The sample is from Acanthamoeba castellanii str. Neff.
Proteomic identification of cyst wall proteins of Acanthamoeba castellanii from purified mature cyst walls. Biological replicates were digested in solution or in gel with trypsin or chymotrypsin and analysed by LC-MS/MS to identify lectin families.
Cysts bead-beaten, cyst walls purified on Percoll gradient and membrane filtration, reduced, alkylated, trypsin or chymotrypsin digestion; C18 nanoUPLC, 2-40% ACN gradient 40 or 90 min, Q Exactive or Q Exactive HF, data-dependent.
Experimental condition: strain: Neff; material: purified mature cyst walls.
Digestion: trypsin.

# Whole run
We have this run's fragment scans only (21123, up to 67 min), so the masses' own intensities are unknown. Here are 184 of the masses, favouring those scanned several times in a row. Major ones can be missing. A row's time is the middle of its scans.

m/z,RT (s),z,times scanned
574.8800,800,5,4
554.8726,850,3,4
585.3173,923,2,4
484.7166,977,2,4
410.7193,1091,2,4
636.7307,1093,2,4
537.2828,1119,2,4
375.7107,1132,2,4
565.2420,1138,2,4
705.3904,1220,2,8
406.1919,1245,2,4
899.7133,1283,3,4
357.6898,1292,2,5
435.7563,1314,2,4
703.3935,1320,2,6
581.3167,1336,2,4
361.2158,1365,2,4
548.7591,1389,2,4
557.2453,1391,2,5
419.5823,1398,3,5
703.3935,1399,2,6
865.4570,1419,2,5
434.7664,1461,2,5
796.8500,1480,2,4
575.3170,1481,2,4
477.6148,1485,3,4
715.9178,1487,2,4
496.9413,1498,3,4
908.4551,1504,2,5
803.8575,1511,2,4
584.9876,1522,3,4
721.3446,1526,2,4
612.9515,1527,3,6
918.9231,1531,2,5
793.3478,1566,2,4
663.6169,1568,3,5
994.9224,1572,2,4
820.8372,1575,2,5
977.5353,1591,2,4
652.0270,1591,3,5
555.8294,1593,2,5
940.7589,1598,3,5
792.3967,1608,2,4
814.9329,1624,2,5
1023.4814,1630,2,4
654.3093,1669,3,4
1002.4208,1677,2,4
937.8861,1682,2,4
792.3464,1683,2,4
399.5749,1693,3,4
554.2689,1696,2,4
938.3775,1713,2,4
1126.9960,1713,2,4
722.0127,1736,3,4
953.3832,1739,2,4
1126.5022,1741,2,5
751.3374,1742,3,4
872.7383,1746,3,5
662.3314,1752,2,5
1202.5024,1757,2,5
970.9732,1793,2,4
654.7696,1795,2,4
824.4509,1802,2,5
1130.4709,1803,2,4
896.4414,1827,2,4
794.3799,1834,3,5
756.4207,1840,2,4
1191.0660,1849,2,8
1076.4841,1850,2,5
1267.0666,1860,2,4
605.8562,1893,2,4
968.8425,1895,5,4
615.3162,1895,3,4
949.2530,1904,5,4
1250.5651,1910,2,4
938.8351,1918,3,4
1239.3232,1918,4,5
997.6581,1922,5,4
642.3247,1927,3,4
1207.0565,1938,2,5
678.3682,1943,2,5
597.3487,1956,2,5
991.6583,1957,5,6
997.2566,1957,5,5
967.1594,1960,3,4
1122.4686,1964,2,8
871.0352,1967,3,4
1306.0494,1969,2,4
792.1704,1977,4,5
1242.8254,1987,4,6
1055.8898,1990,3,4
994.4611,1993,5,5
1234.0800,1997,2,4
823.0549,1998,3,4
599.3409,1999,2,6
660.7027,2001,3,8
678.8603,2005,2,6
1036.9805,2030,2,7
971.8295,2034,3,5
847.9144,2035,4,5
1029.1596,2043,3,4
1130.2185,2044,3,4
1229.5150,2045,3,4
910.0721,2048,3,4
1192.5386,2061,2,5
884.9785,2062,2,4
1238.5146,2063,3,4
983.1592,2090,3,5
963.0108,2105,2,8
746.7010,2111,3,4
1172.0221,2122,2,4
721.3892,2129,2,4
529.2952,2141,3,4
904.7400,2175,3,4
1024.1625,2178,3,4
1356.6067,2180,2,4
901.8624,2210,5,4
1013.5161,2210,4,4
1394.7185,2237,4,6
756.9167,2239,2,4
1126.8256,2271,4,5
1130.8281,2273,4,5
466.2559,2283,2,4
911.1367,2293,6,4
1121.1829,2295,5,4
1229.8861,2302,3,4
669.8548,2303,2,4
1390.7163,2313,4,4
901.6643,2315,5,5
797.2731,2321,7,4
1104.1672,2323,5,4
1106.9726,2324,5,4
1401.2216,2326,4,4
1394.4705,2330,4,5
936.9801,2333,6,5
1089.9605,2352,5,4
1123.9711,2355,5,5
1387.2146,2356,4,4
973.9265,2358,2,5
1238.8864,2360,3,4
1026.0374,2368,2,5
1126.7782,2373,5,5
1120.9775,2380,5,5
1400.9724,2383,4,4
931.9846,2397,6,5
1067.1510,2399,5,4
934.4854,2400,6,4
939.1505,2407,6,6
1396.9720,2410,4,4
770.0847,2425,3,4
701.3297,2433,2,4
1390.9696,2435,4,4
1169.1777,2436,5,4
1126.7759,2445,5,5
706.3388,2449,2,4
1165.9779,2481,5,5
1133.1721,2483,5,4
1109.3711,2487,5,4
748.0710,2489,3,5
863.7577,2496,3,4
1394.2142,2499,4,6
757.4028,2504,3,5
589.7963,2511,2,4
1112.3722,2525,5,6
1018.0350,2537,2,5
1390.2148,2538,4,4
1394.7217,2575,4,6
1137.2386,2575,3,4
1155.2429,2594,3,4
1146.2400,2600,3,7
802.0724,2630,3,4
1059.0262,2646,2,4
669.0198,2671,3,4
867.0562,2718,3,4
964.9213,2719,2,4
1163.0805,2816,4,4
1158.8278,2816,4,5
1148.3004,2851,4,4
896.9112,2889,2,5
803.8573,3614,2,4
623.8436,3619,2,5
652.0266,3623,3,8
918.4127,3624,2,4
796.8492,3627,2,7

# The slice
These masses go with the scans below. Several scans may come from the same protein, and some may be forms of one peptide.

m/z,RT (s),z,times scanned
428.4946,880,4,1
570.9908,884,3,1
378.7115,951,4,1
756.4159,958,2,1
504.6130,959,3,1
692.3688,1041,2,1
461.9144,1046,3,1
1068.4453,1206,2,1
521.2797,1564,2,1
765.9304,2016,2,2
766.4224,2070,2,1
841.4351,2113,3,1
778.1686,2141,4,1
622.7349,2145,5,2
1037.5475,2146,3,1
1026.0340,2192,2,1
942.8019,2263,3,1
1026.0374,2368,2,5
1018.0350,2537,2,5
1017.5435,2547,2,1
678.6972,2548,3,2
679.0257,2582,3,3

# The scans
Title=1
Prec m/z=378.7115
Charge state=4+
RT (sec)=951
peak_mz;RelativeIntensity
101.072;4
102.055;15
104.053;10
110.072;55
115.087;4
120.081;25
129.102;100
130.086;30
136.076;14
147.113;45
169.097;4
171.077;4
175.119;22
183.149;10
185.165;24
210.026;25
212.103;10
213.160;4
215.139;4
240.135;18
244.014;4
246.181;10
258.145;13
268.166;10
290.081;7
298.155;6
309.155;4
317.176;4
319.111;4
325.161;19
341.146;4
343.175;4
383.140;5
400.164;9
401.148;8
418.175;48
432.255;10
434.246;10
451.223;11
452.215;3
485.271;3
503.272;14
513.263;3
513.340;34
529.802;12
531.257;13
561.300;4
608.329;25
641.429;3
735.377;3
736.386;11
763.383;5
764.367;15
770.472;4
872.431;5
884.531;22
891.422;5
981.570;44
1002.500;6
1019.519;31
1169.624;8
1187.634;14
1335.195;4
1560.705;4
Peaks accounted for: 129.102 is y1-H2O, 418.175 is b3, 147.113 is y1, 981.570 is y9, 513.340 is y5, 130.086 is y1-NH3, 240.135 is b2-H2O, 102.055 is imm. E, 258.145 is b2, 531.257 is b4, 246.181 is y2, 268.166 is int PAV, 434.246 is y8-NH3++, 400.164 is b3-H2O, 401.148 is b3-NH3, 770.472 is y7, 341.146 is int PNE, 641.429 is y6
Shortlist:
1. KEC(cam)LPNEKPAVVK: 99%

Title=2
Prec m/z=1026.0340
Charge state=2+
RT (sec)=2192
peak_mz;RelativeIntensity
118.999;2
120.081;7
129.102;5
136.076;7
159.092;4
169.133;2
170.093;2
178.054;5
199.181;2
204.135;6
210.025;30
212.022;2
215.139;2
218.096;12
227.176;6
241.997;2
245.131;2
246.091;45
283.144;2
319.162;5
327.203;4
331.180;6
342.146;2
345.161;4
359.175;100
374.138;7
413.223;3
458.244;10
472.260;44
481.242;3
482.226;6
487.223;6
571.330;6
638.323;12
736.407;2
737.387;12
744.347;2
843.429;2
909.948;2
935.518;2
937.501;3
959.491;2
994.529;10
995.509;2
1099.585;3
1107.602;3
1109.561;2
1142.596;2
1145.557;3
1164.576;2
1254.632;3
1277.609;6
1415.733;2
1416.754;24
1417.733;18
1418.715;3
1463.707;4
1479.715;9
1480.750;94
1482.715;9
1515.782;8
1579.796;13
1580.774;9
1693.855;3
Peaks accounted for: 359.175 is b3, 1480.750 is y14, 246.091 is b2, 472.260 is b4, 1579.796 is y15, 218.096 is a2, 638.323 is y6, 737.387 is y7, 994.529 is y10, 374.138 is int PEM(ox), 136.076 is imm. Y, 331.180 is a3, 482.226 is y4, 487.223 is int PEM(ox)I, 571.330 is b5, 227.176 is int II, 204.135 is y2, 129.102 is y1-H2O, 319.162 is y3, 1463.707 is y14-NH3, 1254.632 is y12, 1107.602 is y11, 937.501 is y9, 199.181 is int II-CO, 342.146 is b3-NH3, 245.131 is int MI
Shortlist:
1. NMIIVPEM(ox)IGSIVGVYN(deam)GK: 99%

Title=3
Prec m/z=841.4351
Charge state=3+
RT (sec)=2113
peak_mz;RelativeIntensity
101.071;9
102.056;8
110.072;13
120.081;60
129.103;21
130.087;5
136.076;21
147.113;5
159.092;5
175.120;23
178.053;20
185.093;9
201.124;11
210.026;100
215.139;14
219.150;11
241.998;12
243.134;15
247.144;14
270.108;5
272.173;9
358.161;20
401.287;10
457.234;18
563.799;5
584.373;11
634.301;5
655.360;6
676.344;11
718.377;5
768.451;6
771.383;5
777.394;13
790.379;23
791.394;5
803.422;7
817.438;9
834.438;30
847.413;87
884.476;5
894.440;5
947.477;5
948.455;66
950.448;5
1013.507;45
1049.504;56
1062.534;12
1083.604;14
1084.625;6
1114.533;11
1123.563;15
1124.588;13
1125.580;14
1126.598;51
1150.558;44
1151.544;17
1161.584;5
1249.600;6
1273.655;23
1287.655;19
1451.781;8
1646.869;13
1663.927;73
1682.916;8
Peaks accounted for: 847.413 is y7, 948.455 is y8, 120.081 is imm. F, 1049.504 is y9, 1126.598 is b10, 1013.507 is b9, 1150.558 is y10, 1273.655 is b11, 790.379 is y6, 175.120 is y1, 358.161 is b3, 457.234 is b4, 243.134 is b2, 215.139 is a2, 247.144 is int FV, 219.150 is int FV-CO, 676.344 is y5, 201.124 is int VT, 401.287 is y3, 102.056 is imm. E, 1249.600 is y11, 884.476 is b8, 563.799 is b10++
Shortlist:
1. IEDVLDKAEIFVTTTGNC(cam)DIIR: 99%

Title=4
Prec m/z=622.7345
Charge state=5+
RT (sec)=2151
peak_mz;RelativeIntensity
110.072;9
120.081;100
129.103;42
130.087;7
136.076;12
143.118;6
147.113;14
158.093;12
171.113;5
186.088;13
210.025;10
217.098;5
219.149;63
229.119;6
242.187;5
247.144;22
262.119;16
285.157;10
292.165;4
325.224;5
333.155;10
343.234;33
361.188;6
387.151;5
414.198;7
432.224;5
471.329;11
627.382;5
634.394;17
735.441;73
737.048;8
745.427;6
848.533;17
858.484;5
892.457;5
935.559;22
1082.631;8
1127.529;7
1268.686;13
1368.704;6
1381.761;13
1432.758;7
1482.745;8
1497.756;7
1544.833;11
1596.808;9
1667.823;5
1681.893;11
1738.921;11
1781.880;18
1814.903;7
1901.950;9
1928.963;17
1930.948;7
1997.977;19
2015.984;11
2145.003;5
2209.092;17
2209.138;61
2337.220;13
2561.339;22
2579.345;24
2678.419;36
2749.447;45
Peaks accounted for: 120.081 is imm. F, 735.441 is y6, 219.149 is a2, 2209.138 is y19, 2749.447 is y24, 129.103 is y1-H2O, 2678.419 is y23, 343.234 is y3, 2579.345 is y22, 935.559 is y8, 2561.339 is y22-H2O, 247.144 is b2, 634.394 is y5, 848.533 is y7, 262.119 is int FN, 147.113 is y1, 1381.761 is y12, 186.088 is int NA, 1268.686 is y11, 2337.220 is y20, 136.076 is imm. Y, 158.093 is int NA-CO, 1544.833 is y13, 1681.893 is y14, 1738.921 is y15, 471.329 is y4, 285.157 is int NAV, 333.155 is int FNA, 110.072 is imm. H, 1082.631 is y9, 737.048 is y19+++, 1432.758 is b25++, 414.198 is int NAVE, 130.087 is y1-NH3, 361.188 is b3, 143.118 is int AV-CO, 229.119 is int VE, 432.224 is b4, 171.113 is int AV, 325.224 is y3-H2O, 242.187 is int IK, 292.165 is int YK
Shortlist:
1. VFNAVEIKPEMIGHYLGEFSITYKPVK: 99%

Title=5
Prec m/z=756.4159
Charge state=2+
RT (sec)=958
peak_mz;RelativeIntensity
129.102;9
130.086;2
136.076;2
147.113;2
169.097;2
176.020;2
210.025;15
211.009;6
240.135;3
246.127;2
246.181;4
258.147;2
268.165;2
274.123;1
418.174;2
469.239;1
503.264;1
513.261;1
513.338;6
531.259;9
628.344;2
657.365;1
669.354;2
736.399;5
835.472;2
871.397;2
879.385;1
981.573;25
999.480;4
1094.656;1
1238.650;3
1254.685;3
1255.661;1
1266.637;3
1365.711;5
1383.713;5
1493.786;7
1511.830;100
Same neutral mass as scan 1, at another charge and at about the same time. Shared peaks include that scan's b2, b3, b4, y1, y2, y5 and y9.
Peaks accounted for: 1511.830 is precursor, 981.573 is y9, 129.102 is y1-H2O, 531.259 is b4, 513.338 is y5, 1383.713 is y12, 1365.711 is b12, 246.181 is y2, 999.480 is b8, 1266.637 is b11, 240.135 is b2-H2O, 1254.685 is y11, 1238.650 is a11, 871.397 is b7, 147.113 is y1, 268.165 is int PAV, 418.174 is b3, 130.086 is y1-NH3, 258.147 is b2, 1094.656 is y10, 503.264 is a4, 469.239 is int PNEK
Shortlist:
1. KEC(cam)LPNEKPAVVK: 99%

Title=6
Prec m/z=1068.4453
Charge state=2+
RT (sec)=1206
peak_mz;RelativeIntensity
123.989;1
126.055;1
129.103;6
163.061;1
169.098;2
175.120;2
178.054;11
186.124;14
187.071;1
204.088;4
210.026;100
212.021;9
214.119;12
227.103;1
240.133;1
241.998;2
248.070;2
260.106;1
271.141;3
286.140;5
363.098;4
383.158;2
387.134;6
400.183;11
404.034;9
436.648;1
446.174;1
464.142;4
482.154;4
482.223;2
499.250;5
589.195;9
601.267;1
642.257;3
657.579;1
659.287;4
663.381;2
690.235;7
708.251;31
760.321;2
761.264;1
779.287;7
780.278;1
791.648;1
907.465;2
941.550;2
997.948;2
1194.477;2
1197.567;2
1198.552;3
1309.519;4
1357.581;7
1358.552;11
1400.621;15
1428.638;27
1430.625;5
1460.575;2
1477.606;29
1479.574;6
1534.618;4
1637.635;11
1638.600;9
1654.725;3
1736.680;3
Peaks accounted for: no ion series assigned
Shortlist: no peptide assigned

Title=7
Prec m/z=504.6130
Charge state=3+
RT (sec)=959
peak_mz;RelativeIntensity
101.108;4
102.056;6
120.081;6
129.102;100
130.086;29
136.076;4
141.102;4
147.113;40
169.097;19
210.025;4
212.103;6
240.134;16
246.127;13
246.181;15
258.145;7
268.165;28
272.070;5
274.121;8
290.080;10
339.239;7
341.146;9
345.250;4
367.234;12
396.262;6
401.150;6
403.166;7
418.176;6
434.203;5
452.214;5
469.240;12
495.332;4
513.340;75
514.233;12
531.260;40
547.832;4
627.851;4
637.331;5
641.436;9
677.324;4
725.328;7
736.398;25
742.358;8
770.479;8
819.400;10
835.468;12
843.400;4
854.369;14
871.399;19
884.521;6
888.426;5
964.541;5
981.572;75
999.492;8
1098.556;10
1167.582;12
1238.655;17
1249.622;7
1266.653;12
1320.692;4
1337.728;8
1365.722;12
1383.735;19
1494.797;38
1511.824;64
The same neutral mass as scan 5, in a different charge state and at about the same time. Shared peaks include scan 5's b8, b11, b12, y1, y2, y5, y9 and y12.
Peaks accounted for: 129.102 is y1-H2O, 513.340 is y5, 981.572 is y9, 1511.824 is precursor, 147.113 is y1, 531.260 is b4, 130.086 is y1-NH3, 268.165 is int PAV, 169.097 is int PA, 1383.735 is y12, 871.399 is b7, 1238.655 is a11, 240.134 is b2-H2O, 246.181 is y2, 854.369 is b7-NH3, 246.127 is int C(cam)L-CO, 1365.722 is b12, 469.240 is int PNEK, 1266.653 is b11, 367.234 is int PAVV, 1167.582 is b10, 514.233 is b4-NH3, 290.080 is int EC(cam), 641.436 is y6, 341.146 is int PNE, 999.492 is b8, 770.479 is y7, 1337.728 is a12, 274.121 is int C(cam)L, 742.358 is b6, 1249.622 is b11-NH3, 258.145 is b2, 403.166 is int EC(cam)L, 725.328 is b6-NH3, 396.262 is int KPAV, 418.176 is b3, 212.103 is int PN, 884.521 is y8, 102.056 is imm. E, 401.150 is b3-NH3, 964.541 is y9-NH3, 272.070 is int EC(cam)-H2O, 637.331 is int PNEKPA, 141.102 is int PA-CO, 345.250 is y3, 101.108 is a1, 547.832 is y10++, 627.851 is y11++, 843.400 is a7
Shortlist:
1. KEC(cam)LPNEKPAVVK: 99%

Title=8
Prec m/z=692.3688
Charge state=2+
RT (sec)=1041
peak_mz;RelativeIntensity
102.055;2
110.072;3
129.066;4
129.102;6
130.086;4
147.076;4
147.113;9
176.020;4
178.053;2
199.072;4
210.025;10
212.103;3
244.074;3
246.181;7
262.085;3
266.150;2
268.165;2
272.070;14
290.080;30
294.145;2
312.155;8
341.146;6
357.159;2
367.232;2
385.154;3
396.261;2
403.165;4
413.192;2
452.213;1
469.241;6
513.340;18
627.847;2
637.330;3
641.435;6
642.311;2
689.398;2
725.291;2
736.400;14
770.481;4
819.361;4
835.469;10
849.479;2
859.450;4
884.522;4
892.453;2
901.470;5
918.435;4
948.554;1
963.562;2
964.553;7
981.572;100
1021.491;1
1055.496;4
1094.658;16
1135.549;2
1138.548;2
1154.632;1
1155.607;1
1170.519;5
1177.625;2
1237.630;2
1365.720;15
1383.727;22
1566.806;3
Relative to scan 1, the neutral mass is about 128.09 Da lighter. Recurring here: scan 1's y1, y2, y5, y6, y7 and y9. Shifted by that mass: that scan's b3 to 290.080 (b2 here), b4 to 403.165 (b3 here).
Peaks accounted for: 981.572 is y9, 290.080 is b2, 1383.727 is precursor, 513.340 is y5, 1094.658 is y10, 272.070 is b2-H2O, 147.113 is y1, 964.553 is y9-NH3, 246.181 is y2, 469.241 is int PNEK, 129.102 is y1-H2O, 341.146 is int PNE, 641.435 is y6, 130.086 is y1-NH3, 403.165 is b3, 884.522 is y8, 770.481 is y7, 212.103 is int PN, 385.154 is b3-H2O, 262.085 is a2, 637.330 is int PNEKPA, 1138.548 is b10, 725.291 is b6-H2O, 963.562 is y9-H2O, 268.165 is int PAV, 367.232 is int PAVV, 627.847 is y11++, 1237.630 is b11, 102.055 is a1, 396.261 is int KPAV
Shortlist:
1. EC(cam)LPNEKPAVVK: 99%

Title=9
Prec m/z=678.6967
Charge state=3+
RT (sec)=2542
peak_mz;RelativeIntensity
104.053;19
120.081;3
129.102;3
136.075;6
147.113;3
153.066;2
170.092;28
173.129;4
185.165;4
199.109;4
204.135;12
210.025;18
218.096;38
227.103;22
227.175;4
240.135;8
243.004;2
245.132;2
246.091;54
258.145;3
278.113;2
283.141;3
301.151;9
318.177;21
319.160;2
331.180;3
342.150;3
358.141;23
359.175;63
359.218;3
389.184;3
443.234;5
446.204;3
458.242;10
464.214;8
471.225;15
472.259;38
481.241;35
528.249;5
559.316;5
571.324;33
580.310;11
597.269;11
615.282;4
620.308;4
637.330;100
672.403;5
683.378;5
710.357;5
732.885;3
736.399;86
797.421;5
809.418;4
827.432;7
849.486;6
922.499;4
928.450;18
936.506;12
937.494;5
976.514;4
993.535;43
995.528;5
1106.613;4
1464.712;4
Relative to scan 2, this peptide measures about 16.99 Da lighter. The peaks in common include scan 2's b2, b3, b4, b5 and y2.
Peaks accounted for: 637.330 is y6, 736.399 is y7, 359.175 is b3, 246.091 is b2, 993.535 is y10, 218.096 is a2, 472.259 is b4, 481.241 is y4, 571.324 is b5, 358.141 is int PEM, 227.103 is int PE, 318.177 is y3, 104.053 is imm. M, 471.225 is int PEMI, 936.506 is y9, 204.135 is y2, 580.310 is y5, 301.151 is y3-NH3, 464.214 is y4-NH3, 240.135 is int IGS-H2O, 136.075 is imm. Y, 849.486 is y8, 797.421 is b7, 528.249 is int PEMIG, 620.308 is y6-NH3, 976.514 is y10-NH3, 227.175 is int II, 199.109 is int PE-CO, 1106.613 is y11, 615.282 is int PEMIGS, 342.150 is b3-NH3, 129.102 is y1-H2O, 258.145 is int IGS, 147.113 is y1, 331.180 is a3, 389.184 is int MIGS, 245.132 is int MI, 278.113 is int YN
Shortlist:
1. NMIIVPEMIGSIVGVYNGK: 99%

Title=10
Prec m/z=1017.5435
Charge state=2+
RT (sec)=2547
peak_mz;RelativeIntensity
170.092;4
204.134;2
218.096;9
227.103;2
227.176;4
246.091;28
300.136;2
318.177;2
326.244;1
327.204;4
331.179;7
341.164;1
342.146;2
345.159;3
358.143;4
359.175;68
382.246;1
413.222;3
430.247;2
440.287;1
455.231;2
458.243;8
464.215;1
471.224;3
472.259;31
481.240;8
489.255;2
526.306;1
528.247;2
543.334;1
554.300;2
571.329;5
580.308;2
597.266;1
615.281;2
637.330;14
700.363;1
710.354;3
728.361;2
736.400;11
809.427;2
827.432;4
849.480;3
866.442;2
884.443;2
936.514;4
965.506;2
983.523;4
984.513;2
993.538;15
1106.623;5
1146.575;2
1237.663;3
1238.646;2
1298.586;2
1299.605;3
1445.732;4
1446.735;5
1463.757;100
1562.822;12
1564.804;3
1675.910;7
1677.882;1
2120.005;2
Same neutral mass as scan 9, in a different charge state and at about the same time. The peaks in common include that scan's y4, y5, y6, y7, y8, y9, y10 and y11.
Peaks accounted for: 1463.757 is y14, 359.175 is b3, 472.259 is b4, 246.091 is b2, 993.538 is y10, 637.330 is y6, 1562.822 is y15, 736.400 is y7, 218.096 is a2, 481.240 is y4, 1675.910 is y16, 331.179 is a3, 1106.623 is y11, 1446.735 is y14-NH3, 571.329 is b5, 227.176 is int II, 358.143 is int PEM, 936.514 is y9, 1237.663 is y12, 849.480 is y8, 471.224 is int PEMI, 227.103 is int PE, 318.177 is y3, 455.231 is b4-NH3, 342.146 is b3-NH3, 580.308 is y5, 554.300 is b5-NH3, 615.281 is int PEMIGS, 528.247 is int PEMIG, 204.134 is y2, 543.334 is a5, 326.244 is int IIV, 341.164 is b3-H2O, 464.215 is y4-NH3
Shortlist:
1. NMIIVPEMIGSIVGVYNGK: 99%

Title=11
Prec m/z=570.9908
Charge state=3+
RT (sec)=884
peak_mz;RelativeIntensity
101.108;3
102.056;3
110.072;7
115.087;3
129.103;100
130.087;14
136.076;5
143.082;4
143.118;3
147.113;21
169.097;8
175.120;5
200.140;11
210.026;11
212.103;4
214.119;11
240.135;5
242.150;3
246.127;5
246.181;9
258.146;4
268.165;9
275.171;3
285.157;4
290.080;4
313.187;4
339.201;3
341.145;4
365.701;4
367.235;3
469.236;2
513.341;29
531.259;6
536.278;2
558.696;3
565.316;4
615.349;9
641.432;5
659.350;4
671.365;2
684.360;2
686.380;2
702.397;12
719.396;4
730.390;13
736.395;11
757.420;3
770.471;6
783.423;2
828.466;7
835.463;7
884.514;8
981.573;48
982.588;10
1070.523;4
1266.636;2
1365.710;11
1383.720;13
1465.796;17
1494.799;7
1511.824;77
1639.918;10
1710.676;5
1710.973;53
Compared with scan 5, the neutral mass is about 199.13 Da heavier. The peaks in common include that scan's y1, y2, y5, y9 and y12. Shifted by that mass: scan 5's b4 to 730.390 (b6 here), b7 to 1070.523 (b9 here), b11 to 1465.796 (b13 here).
Peaks accounted for: 129.103 is y1-H2O, 1511.824 is y13, 981.573 is y9, 513.341 is y5, 147.113 is y1, 1465.796 is b13, 130.087 is y1-NH3, 1383.720 is y12, 730.390 is b6, 702.397 is a6, 200.140 is b2, 1365.710 is y12-H2O, 1639.918 is y14, 246.181 is y2, 268.165 is int PAV, 169.097 is int PA, 884.514 is y8, 1494.799 is y13-NH3, 531.259 is int KEC(cam)L, 770.471 is y7, 641.432 is y6, 240.135 is int KE-H2O, 290.080 is int EC(cam), 1070.523 is b9, 258.146 is int KE, 212.103 is int PN, 365.701 is b6++, 565.316 is precursor-NH3+++, 341.145 is int PNE, 367.235 is int PAVV, 101.108 is imm. K, 102.056 is imm. E
Shortlist:
1. AKKEC(cam)LPNEKPAVVK: 99%

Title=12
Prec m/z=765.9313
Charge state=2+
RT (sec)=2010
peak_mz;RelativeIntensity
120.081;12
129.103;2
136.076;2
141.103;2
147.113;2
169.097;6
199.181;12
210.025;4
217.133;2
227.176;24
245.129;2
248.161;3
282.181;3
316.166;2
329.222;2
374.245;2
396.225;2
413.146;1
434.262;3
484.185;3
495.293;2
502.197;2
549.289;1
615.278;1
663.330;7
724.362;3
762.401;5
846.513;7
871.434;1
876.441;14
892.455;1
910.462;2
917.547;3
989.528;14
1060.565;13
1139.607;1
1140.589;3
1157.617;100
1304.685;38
Peaks accounted for: 1157.617 is y11, 1304.685 is y12, 227.176 is b2, 876.441 is y8, 989.528 is y9, 1060.565 is y10, 199.181 is a2, 120.081 is imm. F, 663.330 is y6, 169.097 is int PA, 762.401 is y7, 1140.589 is y11-NH3, 248.161 is y2, 434.262 is y4, 282.181 is int PAL, 141.103 is int PA-CO, 374.245 is b3, 129.103 is y1-H2O, 316.166 is int FPA, 396.225 is int PALN, 245.129 is int FP, 329.222 is y3-H2O, 217.133 is int FP-CO, 147.113 is y1, 495.293 is int PALNV, 1139.607 is y11-H2O, 549.289 is y5
Shortlist:
1. LLFPALNVNDSVTK: 99%

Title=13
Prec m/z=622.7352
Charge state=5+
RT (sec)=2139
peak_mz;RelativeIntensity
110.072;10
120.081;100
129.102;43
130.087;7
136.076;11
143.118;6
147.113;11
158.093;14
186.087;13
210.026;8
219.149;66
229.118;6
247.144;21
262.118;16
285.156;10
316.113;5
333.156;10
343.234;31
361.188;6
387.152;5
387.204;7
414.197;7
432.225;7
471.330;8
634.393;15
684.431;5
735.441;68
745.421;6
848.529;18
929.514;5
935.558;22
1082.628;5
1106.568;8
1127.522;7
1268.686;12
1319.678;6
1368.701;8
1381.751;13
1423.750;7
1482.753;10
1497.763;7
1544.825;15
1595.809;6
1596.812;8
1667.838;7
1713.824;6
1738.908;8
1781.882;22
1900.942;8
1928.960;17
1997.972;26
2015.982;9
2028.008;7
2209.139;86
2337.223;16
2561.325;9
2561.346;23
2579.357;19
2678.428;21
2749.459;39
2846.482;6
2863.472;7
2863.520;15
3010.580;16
The same precursor as scan 4 and at about the same time. Shared peaks include that scan's y11, y13, y15, y19, y20, y22, y23 and y24.
Peaks accounted for: 120.081 is imm. F, 2209.139 is y19, 735.441 is y6, 219.149 is a2, 129.102 is y1-H2O, 2749.459 is y24, 343.234 is y3, 2561.346 is y22-H2O, 935.558 is y8, 247.144 is b2, 2678.428 is y23, 2579.357 is y22, 848.529 is y7, 2337.223 is y20, 3010.580 is y26, 262.118 is int FN, 2863.520 is y25, 1544.825 is y13, 634.393 is y5, 158.093 is int NA-CO, 186.087 is int NA, 1268.686 is y11, 147.113 is y1, 136.076 is imm. Y, 285.156 is int NAV, 333.156 is int FNA, 110.072 is imm. H, 1738.908 is y15, 471.330 is y4, 130.087 is y1-NH3, 432.225 is b4, 414.197 is int NAVE, 361.188 is b3, 2846.482 is b25-H2O, 229.118 is int VE, 1082.628 is y9
Shortlist:
1. VFNAVEIKPEMIGHYLGEFSITYKPVK: 99%

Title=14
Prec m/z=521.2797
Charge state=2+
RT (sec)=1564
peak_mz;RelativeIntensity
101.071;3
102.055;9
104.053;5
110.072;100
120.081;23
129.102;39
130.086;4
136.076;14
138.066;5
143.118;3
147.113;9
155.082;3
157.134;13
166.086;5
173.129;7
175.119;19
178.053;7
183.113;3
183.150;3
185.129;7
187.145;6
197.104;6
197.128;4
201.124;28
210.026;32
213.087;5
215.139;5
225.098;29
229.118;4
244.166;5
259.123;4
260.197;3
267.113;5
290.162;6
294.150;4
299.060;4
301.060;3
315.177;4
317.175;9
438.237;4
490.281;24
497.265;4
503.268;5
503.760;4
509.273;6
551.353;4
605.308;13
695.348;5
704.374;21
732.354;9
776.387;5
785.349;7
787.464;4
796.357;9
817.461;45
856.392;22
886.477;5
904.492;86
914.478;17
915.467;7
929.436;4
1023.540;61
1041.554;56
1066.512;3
Peaks accounted for: 110.072 is imm. H, 904.492 is y8, 1041.554 is precursor, 817.461 is y7, 225.098 is b2, 201.124 is int SL, 490.281 is y4, 704.374 is y6, 175.119 is y1, 605.308 is y5, 157.134 is int AI-CO, 185.129 is int AI, 173.129 is int SL-CO, 197.104 is a2, 886.477 is y8-H2O, 104.053 is imm. M, 294.150 is y5-H2O++, 183.113 is int SL-H2O
Shortlist:
1. HSLVDAIMR: 99%

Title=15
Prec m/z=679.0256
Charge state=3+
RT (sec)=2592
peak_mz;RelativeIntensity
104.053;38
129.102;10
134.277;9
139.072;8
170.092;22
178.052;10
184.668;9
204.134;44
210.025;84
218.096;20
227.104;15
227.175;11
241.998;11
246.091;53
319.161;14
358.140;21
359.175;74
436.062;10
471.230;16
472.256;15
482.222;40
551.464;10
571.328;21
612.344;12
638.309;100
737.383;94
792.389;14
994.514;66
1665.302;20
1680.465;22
Compared with scan 10, the neutral mass is about 0.98 Da heavier. Recurring here: scan 10's b2, b3, b4, b5 and y2. Shifted by that mass: scan 10's y3 to 319.161, y4 to 482.222, y6 to 638.309, y7 to 737.383, y10 to 994.514.
Peaks accounted for: 638.309 is y6, 737.383 is y7, 359.175 is b3, 994.514 is y10, 246.091 is b2, 204.134 is y2, 482.222 is y4, 104.053 is imm. M, 571.328 is b5, 358.140 is int PEM, 218.096 is a2, 227.104 is int PE, 472.256 is b4, 319.161 is y3, 227.175 is int II, 129.102 is y1-H2O
Shortlist:
1. NMIIVPEMIGSIVGVYN(deam)GK: 99%

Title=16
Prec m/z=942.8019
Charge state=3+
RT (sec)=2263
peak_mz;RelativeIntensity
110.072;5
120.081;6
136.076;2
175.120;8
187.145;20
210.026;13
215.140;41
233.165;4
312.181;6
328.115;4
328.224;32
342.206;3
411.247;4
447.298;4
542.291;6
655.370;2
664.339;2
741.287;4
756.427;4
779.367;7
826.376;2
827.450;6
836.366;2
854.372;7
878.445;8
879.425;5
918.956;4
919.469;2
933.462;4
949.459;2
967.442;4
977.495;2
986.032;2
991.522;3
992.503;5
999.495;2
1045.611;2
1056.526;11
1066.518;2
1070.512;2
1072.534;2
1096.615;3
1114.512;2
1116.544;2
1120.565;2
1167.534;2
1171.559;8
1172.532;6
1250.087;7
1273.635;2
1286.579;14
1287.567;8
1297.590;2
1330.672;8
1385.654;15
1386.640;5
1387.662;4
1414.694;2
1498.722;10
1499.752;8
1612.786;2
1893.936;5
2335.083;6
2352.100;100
Peaks accounted for: 2352.100 is y22, 215.140 is b2, 328.224 is b3, 187.145 is a2, 1385.654 is y13, 1286.579 is y12, 1056.526 is y10, 1498.722 is y14, 175.120 is y1, 1171.559 is y11, 1250.087 is y23++, 827.450 is y7, 312.181 is y2, 120.081 is imm. F, 542.291 is y4, 2335.083 is y22-NH3, 1893.936 is y18, 110.072 is imm. H, 918.956 is y17++, 328.115 is int PDD, 756.427 is y6, 411.247 is y3, 1167.534 is y22-H2O++, 655.370 is y5, 999.495 is y9, 1070.512 is y20++
Shortlist:
1. TLLFPDDMGPQLIVDDGGDATLMVHR: 99%

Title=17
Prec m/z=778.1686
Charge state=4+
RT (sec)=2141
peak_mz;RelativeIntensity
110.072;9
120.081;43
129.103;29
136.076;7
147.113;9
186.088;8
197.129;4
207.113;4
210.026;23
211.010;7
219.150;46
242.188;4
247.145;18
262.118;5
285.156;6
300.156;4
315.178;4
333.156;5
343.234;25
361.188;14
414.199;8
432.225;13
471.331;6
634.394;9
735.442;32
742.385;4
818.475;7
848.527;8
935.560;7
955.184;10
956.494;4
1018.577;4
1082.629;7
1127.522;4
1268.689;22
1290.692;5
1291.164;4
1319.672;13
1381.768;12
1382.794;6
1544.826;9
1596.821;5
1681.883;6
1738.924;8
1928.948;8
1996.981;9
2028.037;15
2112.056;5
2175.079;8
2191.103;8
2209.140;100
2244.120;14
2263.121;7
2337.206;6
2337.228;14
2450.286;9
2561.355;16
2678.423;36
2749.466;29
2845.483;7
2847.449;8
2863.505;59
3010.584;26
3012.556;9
Same neutral mass as scan 13, in a different charge state and at about the same time. Shared peaks include that scan's y13, y15, y19, y20, y23, y24, y25 and y26.
Peaks accounted for: 2209.140 is y19, 2863.505 is y25, 219.150 is a2, 120.081 is imm. F, 2678.423 is y23, 735.442 is y6, 129.103 is y1-H2O, 2749.466 is y24, 3010.584 is y26, 343.234 is y3, 1268.689 is y11, 247.145 is b2, 2561.355 is y22-H2O, 2028.037 is b18, 2337.228 is y20, 361.188 is b3, 2244.120 is b20-H2O, 432.225 is b4, 1381.768 is y12, 955.184 is y25+++, 1544.826 is y13, 147.113 is y1, 110.072 is imm. H, 634.394 is y5, 414.199 is int NAVE, 848.527 is y7, 1738.924 is y15, 2847.449 is b25-NH3, 2175.079 is b19, 186.088 is int NA, 935.560 is y8, 1082.629 is y9, 136.076 is imm. Y, 2845.483 is y25-H2O, 285.156 is int NAV, 471.331 is y4, 1681.883 is y14, 333.156 is int FNA, 262.118 is int FN, 300.156 is int AVE, 197.129 is int PV, 242.188 is int IK
Shortlist:
1. VFNAVEIKPEMIGHYLGEFSITYKPVK: 99%

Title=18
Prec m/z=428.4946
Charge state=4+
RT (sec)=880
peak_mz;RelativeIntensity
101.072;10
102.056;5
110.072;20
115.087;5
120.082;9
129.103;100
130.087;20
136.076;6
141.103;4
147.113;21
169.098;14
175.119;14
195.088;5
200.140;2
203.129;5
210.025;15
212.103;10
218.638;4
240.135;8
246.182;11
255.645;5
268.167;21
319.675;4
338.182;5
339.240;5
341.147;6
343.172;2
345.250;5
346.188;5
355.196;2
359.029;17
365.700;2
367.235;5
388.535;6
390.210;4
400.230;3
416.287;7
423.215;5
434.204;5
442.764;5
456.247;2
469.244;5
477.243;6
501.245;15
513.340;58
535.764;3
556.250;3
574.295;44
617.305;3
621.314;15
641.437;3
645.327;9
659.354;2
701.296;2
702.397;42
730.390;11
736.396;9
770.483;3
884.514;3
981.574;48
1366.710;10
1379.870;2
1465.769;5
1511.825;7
Same neutral mass as scan 11, in a different charge state and at about the same time. Shared peaks include scan 11's y1, y2, y5, y6, y7, y8, y9 and y13.
Peaks accounted for: 129.103 is y1-H2O, 513.340 is y5, 981.574 is y9, 702.397 is a6, 268.167 is int PAV, 147.113 is y1, 130.087 is y1-NH3, 246.182 is y2, 730.390 is b6, 1366.710 is b12, 1511.825 is y13, 416.287 is y4, 341.147 is int PNE, 442.764 is y8++, 367.235 is int PAVV, 102.056 is imm. E, 1465.769 is b13, 469.244 is int PNEK, 345.250 is y3, 641.437 is y6, 535.764 is b9++, 770.483 is y7, 884.514 is y8, 617.305 is b5, 200.140 is b2, 365.700 is b6++, 355.196 is int EKP, 456.247 is b12+++
Shortlist:
1. AKKEC(cam)LPNEKPAVVK: 99%

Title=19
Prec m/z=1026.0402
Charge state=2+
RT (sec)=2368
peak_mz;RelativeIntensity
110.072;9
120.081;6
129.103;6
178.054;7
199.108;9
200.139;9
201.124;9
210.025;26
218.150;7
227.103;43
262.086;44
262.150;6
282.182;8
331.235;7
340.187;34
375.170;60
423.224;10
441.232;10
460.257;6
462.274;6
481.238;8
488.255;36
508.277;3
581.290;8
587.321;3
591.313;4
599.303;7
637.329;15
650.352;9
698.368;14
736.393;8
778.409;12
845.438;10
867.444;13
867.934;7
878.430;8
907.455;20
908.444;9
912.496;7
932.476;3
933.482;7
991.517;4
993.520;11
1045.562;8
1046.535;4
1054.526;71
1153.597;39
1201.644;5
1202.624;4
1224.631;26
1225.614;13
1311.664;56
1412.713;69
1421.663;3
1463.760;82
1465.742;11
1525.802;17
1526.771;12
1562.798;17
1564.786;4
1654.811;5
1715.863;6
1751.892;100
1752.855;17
Peaks accounted for: 1463.760 is y14, 375.170 is b3, 262.086 is b2, 488.255 is b4, 1562.798 is y15, 637.329 is y6, 993.520 is y10, 481.238 is y4, 736.393 is y7, 1715.863 is b16-NH3, 460.257 is a4, 129.103 is y1-H2O, 587.321 is b5
Shortlist:
1. NM(ox)IIVPEMIGSIVGVYNGK with an M+1 precursor: 65%

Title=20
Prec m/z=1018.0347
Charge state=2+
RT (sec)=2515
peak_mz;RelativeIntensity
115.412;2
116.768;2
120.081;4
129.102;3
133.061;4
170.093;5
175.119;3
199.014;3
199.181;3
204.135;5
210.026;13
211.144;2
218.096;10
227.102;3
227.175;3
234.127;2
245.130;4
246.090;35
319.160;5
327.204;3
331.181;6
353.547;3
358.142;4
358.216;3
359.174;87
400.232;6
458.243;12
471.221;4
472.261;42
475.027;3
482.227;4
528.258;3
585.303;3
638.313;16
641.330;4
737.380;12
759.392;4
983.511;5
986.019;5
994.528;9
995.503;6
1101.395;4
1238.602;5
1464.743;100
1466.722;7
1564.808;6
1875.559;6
Same neutral mass as scan 15, at another charge. The peaks in common include that scan's b3, b4, y2, y3, y4, y6, y7 and y10.
Peaks accounted for: 1464.743 is y14, 359.174 is b3, 472.261 is b4, 246.090 is b2, 638.313 is y6, 737.380 is y7, 218.096 is a2, 994.528 is y10, 331.181 is a3, 204.135 is y2, 319.160 is y3, 482.227 is y4, 358.142 is int PEM, 245.130 is int MI, 227.175 is int II, 129.102 is y1-H2O, 227.102 is int PE, 358.216 is int MII, 199.181 is int II-CO
Shortlist:
1. NMIIVPEMIGSIVGVYN(deam)GK: 98%

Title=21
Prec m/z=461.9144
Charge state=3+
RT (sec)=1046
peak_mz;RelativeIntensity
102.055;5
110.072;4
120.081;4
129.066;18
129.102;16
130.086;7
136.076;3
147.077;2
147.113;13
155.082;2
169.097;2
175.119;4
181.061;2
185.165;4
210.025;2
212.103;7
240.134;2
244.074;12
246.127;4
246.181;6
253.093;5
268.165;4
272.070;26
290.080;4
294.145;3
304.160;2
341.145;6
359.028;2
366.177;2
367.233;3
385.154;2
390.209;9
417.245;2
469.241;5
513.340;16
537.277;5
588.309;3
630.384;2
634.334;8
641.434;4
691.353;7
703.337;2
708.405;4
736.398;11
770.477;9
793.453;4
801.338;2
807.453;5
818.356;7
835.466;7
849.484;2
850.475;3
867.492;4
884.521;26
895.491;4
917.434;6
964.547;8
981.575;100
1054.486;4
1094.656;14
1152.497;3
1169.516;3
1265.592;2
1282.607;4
The same neutral mass as scan 8, at another charge and at about the same time. Recurring here: scan 8's y1, y2, y5, y6, y7, y8, y9 and y10.
Peaks accounted for: 981.575 is y9, 884.521 is y8, 272.070 is b2-H2O, 513.340 is y5, 129.102 is y1-H2O, 1094.656 is y10, 147.113 is y1, 770.477 is y7, 964.547 is y9-NH3, 130.086 is y1-NH3, 212.103 is int PN, 246.181 is y2, 341.145 is int PNE, 469.241 is int PNEK, 102.055 is a1, 641.434 is y6, 268.165 is int PAV, 867.492 is y8-NH3, 290.080 is b2, 367.233 is int PAVV, 385.154 is b3-H2O, 169.097 is int PA
Shortlist:
1. EC(cam)LPNEKPAVVK: 99%

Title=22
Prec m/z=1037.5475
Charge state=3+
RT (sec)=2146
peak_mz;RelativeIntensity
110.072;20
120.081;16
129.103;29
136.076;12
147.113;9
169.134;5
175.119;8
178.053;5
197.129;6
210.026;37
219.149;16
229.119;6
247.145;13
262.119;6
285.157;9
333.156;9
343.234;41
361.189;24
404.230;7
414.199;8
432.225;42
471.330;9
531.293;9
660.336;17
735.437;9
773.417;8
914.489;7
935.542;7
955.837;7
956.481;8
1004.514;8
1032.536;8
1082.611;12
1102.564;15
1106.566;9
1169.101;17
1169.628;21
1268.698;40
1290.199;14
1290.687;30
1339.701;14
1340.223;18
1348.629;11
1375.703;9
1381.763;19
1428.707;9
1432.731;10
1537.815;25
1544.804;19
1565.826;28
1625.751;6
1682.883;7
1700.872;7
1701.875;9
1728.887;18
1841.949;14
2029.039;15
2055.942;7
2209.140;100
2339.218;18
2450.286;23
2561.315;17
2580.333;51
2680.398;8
Peaks accounted for: 2209.140 is y19, 432.225 is b4, 343.234 is y3, 1268.698 is y11, 129.103 is y1-H2O, 1565.826 is b14, 1537.815 is a14, 361.189 is b3, 2450.286 is y21, 110.072 is imm. H, 1381.763 is y12, 1728.887 is b15, 2561.315 is y22-H2O, 660.336 is b6, 1169.101 is y20++, 120.081 is imm. F, 219.149 is a2, 1290.199 is y22++, 1841.949 is b16, 1339.701 is y23++, 247.145 is b2, 1082.611 is y9, 136.076 is imm. Y, 1432.731 is b25++, 333.156 is int FNA, 147.113 is y1, 735.437 is y6, 285.157 is int NAV, 471.330 is y4, 531.293 is b5, 1375.703 is b24-NH3++, 414.199 is int NAVE, 773.417 is b7, 404.230 is a4, 935.542 is y8, 197.129 is int PV, 229.119 is int VE, 262.119 is int FN, 169.134 is int PV-CO
Shortlist:
1. VFNAVEIKPEMIGHYLGEFSITYKPVK with an M+1 precursor: 65%

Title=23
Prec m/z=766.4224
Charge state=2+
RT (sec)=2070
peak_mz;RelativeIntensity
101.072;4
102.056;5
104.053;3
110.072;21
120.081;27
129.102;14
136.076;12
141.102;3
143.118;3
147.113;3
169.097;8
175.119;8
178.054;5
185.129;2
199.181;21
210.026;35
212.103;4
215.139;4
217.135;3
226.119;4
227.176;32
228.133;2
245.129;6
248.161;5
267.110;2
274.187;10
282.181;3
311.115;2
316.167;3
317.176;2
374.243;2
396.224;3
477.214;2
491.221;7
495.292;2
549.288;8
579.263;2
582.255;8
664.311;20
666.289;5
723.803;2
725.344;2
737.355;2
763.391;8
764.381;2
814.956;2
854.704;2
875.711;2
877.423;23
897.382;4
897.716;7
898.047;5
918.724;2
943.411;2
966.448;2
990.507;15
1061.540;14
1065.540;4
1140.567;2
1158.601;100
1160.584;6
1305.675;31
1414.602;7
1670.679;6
Against scan 12, this peptide measures about 0.98 Da heavier. Shared peaks include scan 12's b2, b3, y1, y2 and y5. Shifted by that mass: scan 12's y6 to 664.311, y7 to 763.391, y8 to 877.423, y9 to 990.507, y10 to 1061.540.
Peaks accounted for: 1158.601 is y11, 227.176 is b2, 1305.675 is y12, 120.081 is imm. F, 877.423 is y8, 199.181 is a2, 664.311 is y6, 990.507 is y9, 129.102 is y1-H2O, 1061.540 is y10, 169.097 is int PA, 549.288 is y5, 763.391 is y7, 245.129 is int FP, 248.161 is y2, 316.167 is int FPA, 396.224 is int PALN, 217.135 is int FP-CO, 282.181 is int PAL, 147.113 is y1, 141.102 is int PA-CO, 495.292 is int PALNV, 1140.567 is y11-H2O, 185.129 is int AL, 228.133 is int LN, 374.243 is b3
Shortlist:
1. LLFPALNVN(deam)DSVTK: 99%

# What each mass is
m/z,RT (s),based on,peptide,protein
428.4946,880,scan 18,AKKEC(cam)LPNEKPAVVK,"Ribosomal protein S19, putative (L8HD98)"
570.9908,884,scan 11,AKKEC(cam)LPNEKPAVVK,"Ribosomal protein S19, putative (L8HD98)"
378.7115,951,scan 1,KEC(cam)LPNEKPAVVK,"Ribosomal protein S19, putative (L8HD98)"
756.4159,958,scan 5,KEC(cam)LPNEKPAVVK,"Ribosomal protein S19, putative (L8HD98)"
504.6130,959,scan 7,KEC(cam)LPNEKPAVVK,"Ribosomal protein S19, putative (L8HD98)"
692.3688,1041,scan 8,EC(cam)LPNEKPAVVK,"Ribosomal protein S19, putative (L8HD98)"
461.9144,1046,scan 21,EC(cam)LPNEKPAVVK,"Ribosomal protein S19, putative (L8HD98)"
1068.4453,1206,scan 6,not assigned,-
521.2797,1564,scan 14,HSLVDAIMR,Adenosylhomocysteinase (L8H6B5)
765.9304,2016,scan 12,LLFPALNVNDSVTK,Adenosylhomocysteinase (L8H6B5)
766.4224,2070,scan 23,LLFPALNVN(deam)DSVTK,Adenosylhomocysteinase (L8H6B5)
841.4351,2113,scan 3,IEDVLDKAEIFVTTTGNC(cam)DIIR,Adenosylhomocysteinase (L8H6B5)
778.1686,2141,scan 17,VFNAVEIKPEMIGHYLGEFSITYKPVK,"Ribosomal protein S19, putative (L8HD98)"
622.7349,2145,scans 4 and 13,VFNAVEIKPEMIGHYLGEFSITYKPVK,"Ribosomal protein S19, putative (L8HD98)"
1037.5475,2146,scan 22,VFNAVEIKPEMIGHYLGEFSITYKPVK with an M+1 precursor (uncertain),"Ribosomal protein S19, putative (L8HD98), if the peptide is right"
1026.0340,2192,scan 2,NMIIVPEM(ox)IGSIVGVYN(deam)GK,"Ribosomal protein S19, putative (L8HD98)"
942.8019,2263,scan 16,TLLFPDDMGPQLIVDDGGDATLMVHR,Adenosylhomocysteinase (L8H6B5)
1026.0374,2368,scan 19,NM(ox)IIVPEMIGSIVGVYNGK with an M+1 precursor (uncertain),"Ribosomal protein S19, putative (L8HD98), if the peptide is right"
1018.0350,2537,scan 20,NMIIVPEMIGSIVGVYN(deam)GK,"Ribosomal protein S19, putative (L8HD98)"
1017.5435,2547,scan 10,NMIIVPEMIGSIVGVYNGK,"Ribosomal protein S19, putative (L8HD98)"
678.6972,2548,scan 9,NMIIVPEMIGSIVGVYNGK,"Ribosomal protein S19, putative (L8HD98)"
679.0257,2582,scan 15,NMIIVPEMIGSIVGVYN(deam)GK,"Ribosomal protein S19, putative (L8HD98)"

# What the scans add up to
- Scans 1, 2, 4, 5, 7, 8, 9, 10, 11, 13, 15, 17, 18, 20 and 21: 5 peptides of Ribosomal protein S19, putative (ACA1_067910, L8HD98). These scans cover residues 30-44 and 49-94 of its 112 residues. Scans 19 and 22 may belong here too.
- Scans 3, 12, 14, 16 and 23: 4 peptides of Adenosylhomocysteinase (ACA1_054200, L8H6B5). These scans cover residues 126-151, 219-232, 243-251 and 308-329 of its 477 residues.